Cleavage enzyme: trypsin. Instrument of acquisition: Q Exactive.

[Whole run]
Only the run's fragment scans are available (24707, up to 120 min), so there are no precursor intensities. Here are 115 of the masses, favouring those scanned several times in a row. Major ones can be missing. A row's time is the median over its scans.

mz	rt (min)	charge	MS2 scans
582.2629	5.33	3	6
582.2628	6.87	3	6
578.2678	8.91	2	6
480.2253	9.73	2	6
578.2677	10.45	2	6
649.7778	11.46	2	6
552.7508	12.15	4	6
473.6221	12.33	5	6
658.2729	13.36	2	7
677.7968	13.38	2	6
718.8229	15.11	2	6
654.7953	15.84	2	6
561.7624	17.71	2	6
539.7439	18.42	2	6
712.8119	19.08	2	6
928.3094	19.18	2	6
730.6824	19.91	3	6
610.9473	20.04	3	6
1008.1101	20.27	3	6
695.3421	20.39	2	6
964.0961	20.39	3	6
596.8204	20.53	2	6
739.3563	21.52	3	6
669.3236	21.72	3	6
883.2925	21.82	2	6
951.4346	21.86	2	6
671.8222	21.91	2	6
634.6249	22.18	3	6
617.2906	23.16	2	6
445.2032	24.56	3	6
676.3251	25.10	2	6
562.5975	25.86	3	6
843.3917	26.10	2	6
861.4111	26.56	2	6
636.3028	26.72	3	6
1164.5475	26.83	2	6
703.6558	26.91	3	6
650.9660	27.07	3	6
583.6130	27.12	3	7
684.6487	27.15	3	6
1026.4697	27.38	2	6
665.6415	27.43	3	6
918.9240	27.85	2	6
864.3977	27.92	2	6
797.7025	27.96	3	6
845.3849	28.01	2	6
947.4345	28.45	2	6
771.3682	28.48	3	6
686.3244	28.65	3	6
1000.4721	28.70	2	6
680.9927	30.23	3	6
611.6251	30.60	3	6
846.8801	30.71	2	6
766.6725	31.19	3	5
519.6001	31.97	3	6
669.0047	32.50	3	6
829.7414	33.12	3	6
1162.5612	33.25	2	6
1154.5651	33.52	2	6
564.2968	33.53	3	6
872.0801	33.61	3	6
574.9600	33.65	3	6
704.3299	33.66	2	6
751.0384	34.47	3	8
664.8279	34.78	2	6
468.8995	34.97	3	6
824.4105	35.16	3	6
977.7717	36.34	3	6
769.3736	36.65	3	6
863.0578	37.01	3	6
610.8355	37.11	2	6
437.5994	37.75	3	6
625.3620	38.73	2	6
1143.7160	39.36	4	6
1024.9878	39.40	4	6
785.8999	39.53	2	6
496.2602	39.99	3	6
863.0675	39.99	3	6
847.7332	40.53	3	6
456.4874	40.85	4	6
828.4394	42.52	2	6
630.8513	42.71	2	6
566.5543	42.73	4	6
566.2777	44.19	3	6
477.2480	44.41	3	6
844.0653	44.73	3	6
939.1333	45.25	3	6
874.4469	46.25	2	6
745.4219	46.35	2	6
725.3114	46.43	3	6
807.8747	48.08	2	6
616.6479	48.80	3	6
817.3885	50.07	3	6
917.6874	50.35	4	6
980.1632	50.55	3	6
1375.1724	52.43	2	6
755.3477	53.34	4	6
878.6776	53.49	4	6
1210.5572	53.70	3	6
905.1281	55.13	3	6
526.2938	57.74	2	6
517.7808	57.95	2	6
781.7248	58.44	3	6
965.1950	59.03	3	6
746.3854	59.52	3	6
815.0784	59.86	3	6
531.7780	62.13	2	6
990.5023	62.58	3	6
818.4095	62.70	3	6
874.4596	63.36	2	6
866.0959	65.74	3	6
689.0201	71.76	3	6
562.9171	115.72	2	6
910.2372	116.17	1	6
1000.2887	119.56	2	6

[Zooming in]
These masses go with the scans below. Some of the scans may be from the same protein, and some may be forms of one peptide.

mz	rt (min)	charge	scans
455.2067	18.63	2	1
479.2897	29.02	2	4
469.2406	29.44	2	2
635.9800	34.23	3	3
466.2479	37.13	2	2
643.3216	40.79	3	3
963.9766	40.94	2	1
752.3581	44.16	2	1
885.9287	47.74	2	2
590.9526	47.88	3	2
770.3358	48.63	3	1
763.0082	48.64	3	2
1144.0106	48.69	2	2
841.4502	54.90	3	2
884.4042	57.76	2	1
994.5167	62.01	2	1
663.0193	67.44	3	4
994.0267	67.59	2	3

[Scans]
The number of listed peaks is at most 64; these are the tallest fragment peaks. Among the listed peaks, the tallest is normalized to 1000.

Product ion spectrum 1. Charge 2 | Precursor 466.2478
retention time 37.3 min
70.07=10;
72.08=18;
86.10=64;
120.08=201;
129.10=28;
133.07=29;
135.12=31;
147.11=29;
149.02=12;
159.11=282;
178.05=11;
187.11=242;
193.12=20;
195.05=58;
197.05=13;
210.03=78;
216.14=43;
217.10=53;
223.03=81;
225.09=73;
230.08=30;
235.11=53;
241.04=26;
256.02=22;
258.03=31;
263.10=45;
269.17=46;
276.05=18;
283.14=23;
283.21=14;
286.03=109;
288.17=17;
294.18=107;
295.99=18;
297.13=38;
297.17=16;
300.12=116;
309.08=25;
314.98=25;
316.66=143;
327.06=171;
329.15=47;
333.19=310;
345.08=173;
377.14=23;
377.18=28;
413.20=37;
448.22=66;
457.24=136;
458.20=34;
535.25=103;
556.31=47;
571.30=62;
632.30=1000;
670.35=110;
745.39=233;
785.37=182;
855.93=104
Fragment assignments: 147.11 = y1 +K, 333.19 = y2 +W, 448.22 = y3 +D, 535.25 = y4 +S, 632.30 = y5 +P, 316.66 = y5^2, 745.39 = y6 +L, 187.11 = b2 +SV, 785.37 = b7, 129.10 = y1-18, 159.11 = a2, 457.24 = p-18^2, 300.12 = internal-PSD, 413.20 = internal-LPSD, 70.07 = imm(P), 72.08 = imm(V), 86.10 = imm(L/I)
Sequences that fit:
* SVLPSDWK	99%

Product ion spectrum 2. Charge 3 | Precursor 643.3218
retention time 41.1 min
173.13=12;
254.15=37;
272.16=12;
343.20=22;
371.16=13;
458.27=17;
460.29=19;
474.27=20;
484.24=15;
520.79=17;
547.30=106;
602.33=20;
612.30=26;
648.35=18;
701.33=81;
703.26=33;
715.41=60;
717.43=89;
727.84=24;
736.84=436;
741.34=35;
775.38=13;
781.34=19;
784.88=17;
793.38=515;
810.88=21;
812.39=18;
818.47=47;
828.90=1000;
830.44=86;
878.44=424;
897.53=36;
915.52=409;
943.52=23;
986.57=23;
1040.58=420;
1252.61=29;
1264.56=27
Fragment assignments: 474.27 = y4, 602.33 = y5 +Q, 715.41 = y6 +L, 830.44 = y7 +D, 943.52 = y8 +L, 1040.58 = y9 +P, 520.79 = y9^2, 703.26 = b8
Sequences that fit:
* ASGSGDNNLAPLDLQTPTR with an M+1 precursor	90%

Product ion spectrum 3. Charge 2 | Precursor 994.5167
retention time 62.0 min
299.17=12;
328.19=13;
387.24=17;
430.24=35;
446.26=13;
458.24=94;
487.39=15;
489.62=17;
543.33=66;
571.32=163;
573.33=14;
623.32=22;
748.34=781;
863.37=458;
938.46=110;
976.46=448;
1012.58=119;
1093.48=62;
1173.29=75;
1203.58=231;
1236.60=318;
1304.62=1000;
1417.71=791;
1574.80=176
Fragment assignments: 748.34 = y7, 863.37 = y8 +N(deam), 976.46 = y9 +I, 1203.58 = y11 +NI, 1304.62 = y12 +T, 1417.71 = y13 +I, 571.32 = b6, 1012.58 = b10, 543.33 = a6, 458.24 = internal-PGFGV
Sequences that fit:
* LPGFGVITNIIN(deam)GGLEC(cam)GR	90%

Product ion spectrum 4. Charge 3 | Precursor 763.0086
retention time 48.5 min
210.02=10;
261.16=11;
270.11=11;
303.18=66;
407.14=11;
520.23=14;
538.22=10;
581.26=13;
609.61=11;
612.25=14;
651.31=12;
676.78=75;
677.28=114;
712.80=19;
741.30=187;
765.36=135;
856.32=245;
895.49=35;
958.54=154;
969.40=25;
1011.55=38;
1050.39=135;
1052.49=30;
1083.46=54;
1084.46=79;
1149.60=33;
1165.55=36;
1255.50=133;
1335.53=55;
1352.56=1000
Fragment assignments: 303.18 = y2 +QR, 581.26 = y4 +YD, 741.30 = y5 +C(cam), 856.32 = y6 +D, 969.40 = y7 +L, 1083.46 = y8 +N, 1255.50 = y10 +GD, 1352.56 = y11 +P, 676.78 = y11^2, 538.22 = b4, 651.31 = b5 +L, 765.36 = b6 +N, 1335.53 = y11-17, 407.14 = b3-18, 520.23 = b4-18, 270.11 = internal-PGD, 677.28 = y11^2 isotope
Sequences that fit:
* YC(cam)TILNVAPGDNLDC(cam)YDQR	99%

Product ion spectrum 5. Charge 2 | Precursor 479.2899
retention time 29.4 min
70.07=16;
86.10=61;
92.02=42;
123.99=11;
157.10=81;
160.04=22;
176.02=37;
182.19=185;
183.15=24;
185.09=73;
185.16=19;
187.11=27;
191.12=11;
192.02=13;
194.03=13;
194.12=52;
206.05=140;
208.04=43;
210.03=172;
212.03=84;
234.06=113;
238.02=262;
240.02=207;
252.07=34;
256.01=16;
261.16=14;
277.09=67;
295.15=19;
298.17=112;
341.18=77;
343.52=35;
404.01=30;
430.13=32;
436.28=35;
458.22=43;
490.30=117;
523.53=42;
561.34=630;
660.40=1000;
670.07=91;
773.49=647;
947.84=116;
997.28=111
Fragment assignments: 490.30 = y4, 561.34 = y5 +A, 660.40 = y6 +V, 773.49 = y7 +I, 185.09 = b2 +SP, 298.17 = b3 +I, 157.10 = a2, 70.07 = imm(P), 86.10 = imm(L/I)
Sequences that fit:
* SPIVATTIR	99%

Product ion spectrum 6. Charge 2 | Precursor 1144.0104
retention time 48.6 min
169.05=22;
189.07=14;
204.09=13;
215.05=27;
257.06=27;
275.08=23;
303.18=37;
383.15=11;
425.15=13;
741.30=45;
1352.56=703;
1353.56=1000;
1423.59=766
Same neutral mass as scan 4, in a different charge state and at about the same time. Recurring here: scan 4's y2, y5 and y11.
Fragment assignments: 303.18 = y2 +QR, 741.30 = y5 +C(cam)YD, 1352.56 = y11, 1423.59 = y12 +A, 425.15 = b3 +YC(cam)T, 1353.56 = y11 isotope
Sequences that fit:
* YC(cam)TILNVAPGDNLDC(cam)YDQR	90%

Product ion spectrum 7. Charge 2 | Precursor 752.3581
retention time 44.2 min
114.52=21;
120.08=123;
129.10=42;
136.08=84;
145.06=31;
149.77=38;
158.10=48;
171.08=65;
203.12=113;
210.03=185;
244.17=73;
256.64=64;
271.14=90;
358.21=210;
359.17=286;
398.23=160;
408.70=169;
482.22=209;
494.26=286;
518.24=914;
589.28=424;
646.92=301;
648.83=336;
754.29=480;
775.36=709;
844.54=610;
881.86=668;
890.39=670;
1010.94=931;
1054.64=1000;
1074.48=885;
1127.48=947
Fragment assignments: 358.21 = y4, 518.24 = y5 +C(cam), 589.28 = y6 +A, 775.36 = y7 +W, 890.39 = y8 +D, 1074.48 = y10 +AL, 359.17 = b3 +MVQ, 129.10 = y1-18, 203.12 = a2
Sequences that fit:
* MVQAALDWAC(cam)GPGK	99%

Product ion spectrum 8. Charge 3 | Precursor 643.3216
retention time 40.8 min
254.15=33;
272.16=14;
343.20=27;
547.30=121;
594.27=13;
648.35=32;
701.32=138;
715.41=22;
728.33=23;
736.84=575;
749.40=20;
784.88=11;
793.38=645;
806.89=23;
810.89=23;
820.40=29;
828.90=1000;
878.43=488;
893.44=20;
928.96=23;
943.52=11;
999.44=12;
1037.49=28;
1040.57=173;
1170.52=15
Fragment assignments: 715.41 = y6, 943.52 = y8 +LD, 1040.57 = y9 +P, 547.30 = y10-18^2
Sequences that fit:
* ASGSGDNNLAPLDLQTPTR with an M+1 precursor	55%

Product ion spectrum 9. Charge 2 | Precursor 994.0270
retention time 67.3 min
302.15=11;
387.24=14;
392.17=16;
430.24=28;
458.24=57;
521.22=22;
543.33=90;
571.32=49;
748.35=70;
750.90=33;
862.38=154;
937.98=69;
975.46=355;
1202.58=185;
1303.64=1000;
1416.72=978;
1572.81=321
Against scan 3, the neutral mass is about 0.98 Da lighter. The peaks in common include that scan's b6 and y7. Shifted by that mass: that scan's y8 to 862.38, y9 to 975.46, y11 to 1202.58, y12 to 1303.64, y13 to 1416.72.
Fragment assignments: 392.17 = y3 +C(cam)GR, 521.22 = y4 +E, 748.35 = y7 +GGL, 862.38 = y8 +N, 975.46 = y9 +I, 1202.58 = y11 +NI, 1303.64 = y12 +T, 1416.72 = y13 +I, 1572.81 = y15 +GV, 571.32 = b6, 543.33 = a6, 302.15 = internal-PGF, 458.24 = internal-PGFGV
Sequences that fit:
* LPGFGVITNIINGGLEC(cam)GR	99%

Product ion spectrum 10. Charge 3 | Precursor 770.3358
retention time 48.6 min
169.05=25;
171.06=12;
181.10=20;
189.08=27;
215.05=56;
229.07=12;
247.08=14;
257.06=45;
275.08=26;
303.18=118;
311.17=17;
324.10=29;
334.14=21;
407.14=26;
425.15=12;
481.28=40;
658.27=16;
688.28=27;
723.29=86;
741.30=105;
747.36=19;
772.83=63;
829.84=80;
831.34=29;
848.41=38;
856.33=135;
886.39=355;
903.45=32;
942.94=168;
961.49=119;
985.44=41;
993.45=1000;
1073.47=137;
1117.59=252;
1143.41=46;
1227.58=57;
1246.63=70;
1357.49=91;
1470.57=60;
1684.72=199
Against scan 6, this peptide measures about 21.98 Da heavier. The peaks in common include that scan's b3, y2 and y5.
Fragment assignments: 303.18 = y2 +QR, 741.30 = y5 +C(cam)YD, 856.33 = y6 +D, 723.29 = y12^2, 772.83 = y13^2 +V, 829.84 = y14^2 +N, 886.39 = y15^2 +L, 942.94 = y16^2 +I, 993.45 = y17^2 +T, 1073.47 = y18^2 +C(cam), 324.10 = b2 +YC(cam), 425.15 = b3 +T, 1357.49 = y11-17, 407.14 = b3-18, 747.36 = b6-18
Sequences that fit:
* YC(cam)TILNVAPGDNLDC(cam)YDQR with a sodium ion in place of a proton (+21.982 Da) (unlocalised)	90%

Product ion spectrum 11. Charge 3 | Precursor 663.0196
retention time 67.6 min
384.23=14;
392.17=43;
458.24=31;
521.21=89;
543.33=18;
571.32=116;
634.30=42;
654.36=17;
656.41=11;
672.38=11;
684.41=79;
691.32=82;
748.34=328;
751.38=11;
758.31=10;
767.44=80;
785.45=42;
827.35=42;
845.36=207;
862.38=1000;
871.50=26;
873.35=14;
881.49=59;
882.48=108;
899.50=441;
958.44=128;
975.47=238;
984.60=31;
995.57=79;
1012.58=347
The same neutral mass as scan 9, in a different charge state and at about the same time. The peaks in common include scan 9's b6, y3, y4, y7, y8 and y9.
Fragment assignments: 392.17 = y3 +C(cam)GR, 521.21 = y4 +E, 634.30 = y5 +L, 691.32 = y6 +G, 748.34 = y7 +G, 862.38 = y8 +N, 975.47 = y9 +I, 571.32 = b6, 684.41 = b7 +I, 785.45 = b8 +T, 899.50 = b9 +N, 1012.58 = b10 +I, 845.36 = y8-17, 958.44 = y9-17, 767.44 = b8-18, 881.49 = b9-18, 543.33 = a6, 656.41 = a7, 871.50 = a9, 458.24 = internal-PGFGV
Sequences that fit:
* LPGFGVITNIINGGLEC(cam)GR	99%

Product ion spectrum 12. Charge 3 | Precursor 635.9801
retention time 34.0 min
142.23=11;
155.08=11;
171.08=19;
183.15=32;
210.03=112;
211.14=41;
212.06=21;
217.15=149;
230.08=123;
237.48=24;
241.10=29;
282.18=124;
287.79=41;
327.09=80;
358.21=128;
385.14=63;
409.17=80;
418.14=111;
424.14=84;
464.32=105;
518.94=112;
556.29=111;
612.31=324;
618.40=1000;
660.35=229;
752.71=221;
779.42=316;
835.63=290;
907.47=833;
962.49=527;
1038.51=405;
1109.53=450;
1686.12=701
Fragment assignments: 358.21 = y3 +PNK, 779.42 = y7, 907.47 = y9 +GA, 1038.51 = y10 +M, 660.35 = y13^2 +PLA, 230.08 = b2 +DN, 212.06 = b2-18, 327.09 = b3-17, 282.18 = internal-PLA
Sequences that fit:
* DNNAATPLAMGAGHINPNK	90%

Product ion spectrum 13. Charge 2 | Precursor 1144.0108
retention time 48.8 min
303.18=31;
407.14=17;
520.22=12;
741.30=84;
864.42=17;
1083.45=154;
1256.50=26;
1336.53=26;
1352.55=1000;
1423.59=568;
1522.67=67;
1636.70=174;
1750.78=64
Same precursor as scan 6 and at about the same time. Recurring here: scan 6's y2, y5, y11 and y12.
Fragment assignments: 303.18 = y2 +QR, 741.30 = y5 +C(cam)YD, 1083.45 = y8 +NLD, 1352.55 = y11 +PGD, 1423.59 = y12 +A, 1522.67 = y13 +V, 1636.70 = y14 +N, 864.42 = b7, 407.14 = b3-18, 520.22 = b4-18
Sequences that fit:
* YC(cam)TILNVAPGDNLDC(cam)YDQR	90%

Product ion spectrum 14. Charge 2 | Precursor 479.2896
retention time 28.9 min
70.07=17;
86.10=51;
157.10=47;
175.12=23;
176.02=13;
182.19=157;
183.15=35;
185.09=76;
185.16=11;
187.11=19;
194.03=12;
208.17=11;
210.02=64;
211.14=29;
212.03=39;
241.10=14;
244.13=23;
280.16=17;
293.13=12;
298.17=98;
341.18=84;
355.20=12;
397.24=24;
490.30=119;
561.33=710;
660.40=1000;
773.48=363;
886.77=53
Same precursor as scan 5. Recurring here: scan 5's b2, b3, y4, y5, y6 and y7.
Fragment assignments: 175.12 = y1 +R, 490.30 = y4 +TTI, 561.33 = y5 +A, 660.40 = y6 +V, 773.48 = y7 +I, 185.09 = b2 +SP, 298.17 = b3 +I, 397.24 = b4 +V, 280.16 = b3-18, 157.10 = a2, 183.15 = internal-PI-28, 211.14 = internal-PI, 70.07 = imm(P), 86.10 = imm(L/I)
Sequences that fit:
* SPIVATTIR	99%

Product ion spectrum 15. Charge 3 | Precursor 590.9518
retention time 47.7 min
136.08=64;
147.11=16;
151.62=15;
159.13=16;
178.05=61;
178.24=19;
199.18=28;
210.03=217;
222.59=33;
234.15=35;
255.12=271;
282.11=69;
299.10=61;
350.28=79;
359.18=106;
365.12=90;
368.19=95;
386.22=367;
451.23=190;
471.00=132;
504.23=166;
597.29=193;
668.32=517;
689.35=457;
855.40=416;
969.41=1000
Fragment assignments: 147.11 = y1 +K, 234.15 = y2 +S, 597.29 = y5 +DTF, 668.32 = y6 +A, 969.41 = y9 +DGE, 689.35 = b6, 199.18 = a2, 136.08 = imm(Y)
Sequences that fit:
* ILDPSYLDGEADTFSK	90%

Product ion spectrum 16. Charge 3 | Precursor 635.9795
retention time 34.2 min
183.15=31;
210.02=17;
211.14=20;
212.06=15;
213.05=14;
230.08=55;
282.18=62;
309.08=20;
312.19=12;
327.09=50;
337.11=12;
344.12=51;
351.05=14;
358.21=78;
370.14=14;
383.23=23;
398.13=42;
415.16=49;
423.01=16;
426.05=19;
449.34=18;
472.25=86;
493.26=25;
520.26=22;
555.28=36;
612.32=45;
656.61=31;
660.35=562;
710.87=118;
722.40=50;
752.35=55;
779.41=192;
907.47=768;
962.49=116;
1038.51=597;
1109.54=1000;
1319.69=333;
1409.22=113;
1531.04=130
Same precursor as scan 12 and at about the same time. Recurring here: scan 12's b2, y3, y7, y9, y10 and y13^2.
Fragment assignments: 358.21 = y3 +PNK, 472.25 = y4 +N, 722.40 = y6 +HI, 779.41 = y7 +G, 907.47 = y9 +GA, 1038.51 = y10 +M, 1109.54 = y11 +A, 555.28 = y11^2, 1319.69 = y13 +PL, 660.35 = y13^2, 710.87 = y14^2 +T, 230.08 = b2 +DN, 344.12 = b3 +N, 415.16 = b4 +A, 212.06 = b2-18, 213.05 = b2-17, 327.09 = b3-17, 398.13 = b4-17, 183.15 = internal-PL-28, 211.14 = internal-PL, 282.18 = internal-PLA, 312.19 = internal-TPL, 383.23 = internal-ATPL
Sequences that fit:
* DNNAATPLAMGAGHINPNK	99%

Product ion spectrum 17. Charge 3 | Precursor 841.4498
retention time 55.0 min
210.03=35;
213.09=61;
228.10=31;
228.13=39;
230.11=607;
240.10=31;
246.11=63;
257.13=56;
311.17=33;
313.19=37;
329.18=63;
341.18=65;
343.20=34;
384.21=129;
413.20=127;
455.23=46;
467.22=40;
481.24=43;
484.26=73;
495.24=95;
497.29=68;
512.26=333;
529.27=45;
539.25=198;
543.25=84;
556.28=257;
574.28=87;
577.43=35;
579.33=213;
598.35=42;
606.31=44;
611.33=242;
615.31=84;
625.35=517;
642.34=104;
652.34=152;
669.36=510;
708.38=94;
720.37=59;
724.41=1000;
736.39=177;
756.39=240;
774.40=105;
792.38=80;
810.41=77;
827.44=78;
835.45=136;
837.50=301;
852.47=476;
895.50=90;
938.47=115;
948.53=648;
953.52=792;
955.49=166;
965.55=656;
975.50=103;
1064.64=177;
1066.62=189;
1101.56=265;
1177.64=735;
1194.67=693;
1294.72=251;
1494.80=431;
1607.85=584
Fragment assignments: 230.11 = y2 +PN, 343.20 = y3 +L, 579.33 = y5 +HV, 953.52 = y8 +VQF, 1066.62 = y9 +L, 1194.67 = y10 +Q, 246.11 = b3 +SGT, 574.28 = b6 +INT, 774.40 = b8 +LS, 1101.56 = b11 +AQQ, 213.09 = y2-17, 1177.64 = y10-17, 228.10 = b3-18, 341.18 = b4-18, 455.23 = b5-18, 556.28 = b6-18, 669.36 = b7-18, 756.39 = b8-18, 827.44 = b9-18, 955.49 = b10-18, 835.45 = p-18^3, 311.17 = internal-TIN-18, 329.18 = internal-TIN, 384.21 = internal-FHV, 413.20 = internal-QFH, 497.29 = internal-FHVL, 512.26 = internal-VQFH
Sequences that fit:
* SGTINTLSAQQQVQLVQFHVLPN	90%

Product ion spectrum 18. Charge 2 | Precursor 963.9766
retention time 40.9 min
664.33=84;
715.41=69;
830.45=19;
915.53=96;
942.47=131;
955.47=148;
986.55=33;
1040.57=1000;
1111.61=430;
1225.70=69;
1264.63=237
Fragment assignments: 715.41 = y6, 830.45 = y7 +D, 1040.57 = y9 +PL, 1111.61 = y10 +A, 955.47 = p-17^2
Sequences that fit:
* ASGSGDNNLAPLDLQTPTR	60%

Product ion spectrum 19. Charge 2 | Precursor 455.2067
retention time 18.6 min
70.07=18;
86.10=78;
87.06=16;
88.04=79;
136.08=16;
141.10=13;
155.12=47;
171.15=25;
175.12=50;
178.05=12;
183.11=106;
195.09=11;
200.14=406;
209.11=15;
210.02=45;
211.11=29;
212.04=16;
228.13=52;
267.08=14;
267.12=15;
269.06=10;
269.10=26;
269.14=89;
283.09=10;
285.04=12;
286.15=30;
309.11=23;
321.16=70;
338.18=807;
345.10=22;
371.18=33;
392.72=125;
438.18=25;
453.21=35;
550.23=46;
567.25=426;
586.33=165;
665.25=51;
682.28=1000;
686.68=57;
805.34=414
Fragment assignments: 175.12 = y1 +R, 453.21 = y3 +YD, 567.25 = y4 +N, 682.28 = y5 +D, 228.13 = b2 +QV, 550.23 = y4-17, 665.25 = y5-17, 211.11 = b2-17, 200.14 = a2, 87.06 = imm(N), 88.04 = imm(D), 136.08 = imm(Y)
Sequences that fit:
* QVDNYDR	40%
* QVDNDYR	20%
Two adjacent residues could be the other way round.

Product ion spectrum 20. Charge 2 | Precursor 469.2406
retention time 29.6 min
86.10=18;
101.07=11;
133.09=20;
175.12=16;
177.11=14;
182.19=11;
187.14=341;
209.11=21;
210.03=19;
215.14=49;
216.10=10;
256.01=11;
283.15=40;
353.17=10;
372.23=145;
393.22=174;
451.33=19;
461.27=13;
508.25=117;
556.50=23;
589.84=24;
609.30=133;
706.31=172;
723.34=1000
Fragment assignments: 175.12 = y1 +R, 393.22 = y3 +AF, 508.25 = y4 +D, 609.30 = y5 +T, 723.34 = y6 +N, 215.14 = b2 +TL, 706.31 = y6-17, 353.17 = y6-18^2, 187.14 = a2, 216.10 = internal-NT, 86.10 = imm(L/I)
Sequences that fit:
* TLNTDAFR	99%

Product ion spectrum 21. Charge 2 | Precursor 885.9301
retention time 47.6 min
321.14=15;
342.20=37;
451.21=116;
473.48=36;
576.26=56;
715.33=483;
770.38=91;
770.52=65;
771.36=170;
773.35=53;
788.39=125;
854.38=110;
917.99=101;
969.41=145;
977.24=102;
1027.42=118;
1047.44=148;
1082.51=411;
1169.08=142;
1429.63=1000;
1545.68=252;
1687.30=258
Fragment assignments: 854.38 = y8, 969.41 = y9 +D, 1082.51 = y10 +L, 1429.63 = y13 +PSY, 715.33 = y13^2, 342.20 = b3 +ILD, 576.26 = internal-PSYLD
Sequences that fit:
* ILDPSYLDGEADTFSK	90%

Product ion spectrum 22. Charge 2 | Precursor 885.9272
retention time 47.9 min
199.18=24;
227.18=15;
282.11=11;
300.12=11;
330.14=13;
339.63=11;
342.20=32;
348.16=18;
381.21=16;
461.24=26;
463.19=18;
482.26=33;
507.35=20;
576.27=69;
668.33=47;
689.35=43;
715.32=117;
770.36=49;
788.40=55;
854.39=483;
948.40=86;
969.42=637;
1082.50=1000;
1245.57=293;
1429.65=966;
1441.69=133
The same precursor as scan 21 and at about the same time. Recurring here: that scan's b3, y8, y9, y10, y13 and y13^2.
Fragment assignments: 381.21 = y3 +FSK, 482.26 = y4 +T, 668.33 = y6 +AD, 854.39 = y8 +GE, 969.42 = y9 +D, 1082.50 = y10 +L, 1245.57 = y11 +Y, 1429.65 = y13 +PS, 715.32 = y13^2, 227.18 = b2 +IL, 342.20 = b3 +D, 689.35 = b6 +PSY, 199.18 = a2, 282.11 = internal-DPS-18, 300.12 = internal-DPS, 330.14 = internal-PSY-18, 348.16 = internal-PSY, 461.24 = internal-PSYL, 576.27 = internal-PSYLD
Sequences that fit:
* ILDPSYLDGEADTFSK	99%

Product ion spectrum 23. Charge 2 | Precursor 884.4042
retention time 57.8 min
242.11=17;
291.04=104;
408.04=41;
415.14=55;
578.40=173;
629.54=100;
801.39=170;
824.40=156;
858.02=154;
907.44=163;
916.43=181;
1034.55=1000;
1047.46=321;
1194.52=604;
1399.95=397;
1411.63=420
Fragment assignments: 801.39 = y6, 916.43 = y7 +D, 1047.46 = y8 +M, 1194.52 = y9 +F, 242.11 = b3-18
Sequences that fit:
* GTTVSQFMDYFSTQR	90%

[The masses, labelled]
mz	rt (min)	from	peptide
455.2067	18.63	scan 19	QVDNYDR (only a guess)
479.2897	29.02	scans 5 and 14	SPIVATTIR
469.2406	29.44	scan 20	TLNTDAFR
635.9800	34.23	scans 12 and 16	DNNAATPLAMGAGHINPNK
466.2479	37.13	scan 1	SVLPSDWK
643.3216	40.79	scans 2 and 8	ASGSGDNNLAPLDLQTPTR with an M+1 precursor
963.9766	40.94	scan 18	ASGSGDNNLAPLDLQTPTR (uncertain)
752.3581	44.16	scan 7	MVQAALDWAC(cam)GPGK
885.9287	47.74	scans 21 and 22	ILDPSYLDGEADTFSK
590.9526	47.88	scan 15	ILDPSYLDGEADTFSK
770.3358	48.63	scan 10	YC(cam)TILNVAPGDNLDC(cam)YDQR + a sodium ion in place of a proton (+21.982 Da) (site open)
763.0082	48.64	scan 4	YC(cam)TILNVAPGDNLDC(cam)YDQR
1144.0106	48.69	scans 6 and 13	YC(cam)TILNVAPGDNLDC(cam)YDQR
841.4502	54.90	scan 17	SGTINTLSAQQQVQLVQFHVLPN
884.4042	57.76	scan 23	GTTVSQFMDYFSTQR
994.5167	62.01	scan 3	LPGFGVITNIIN(deam)GGLEC(cam)GR
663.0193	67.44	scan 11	LPGFGVITNIINGGLEC(cam)GR
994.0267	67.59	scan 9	LPGFGVITNIINGGLEC(cam)GR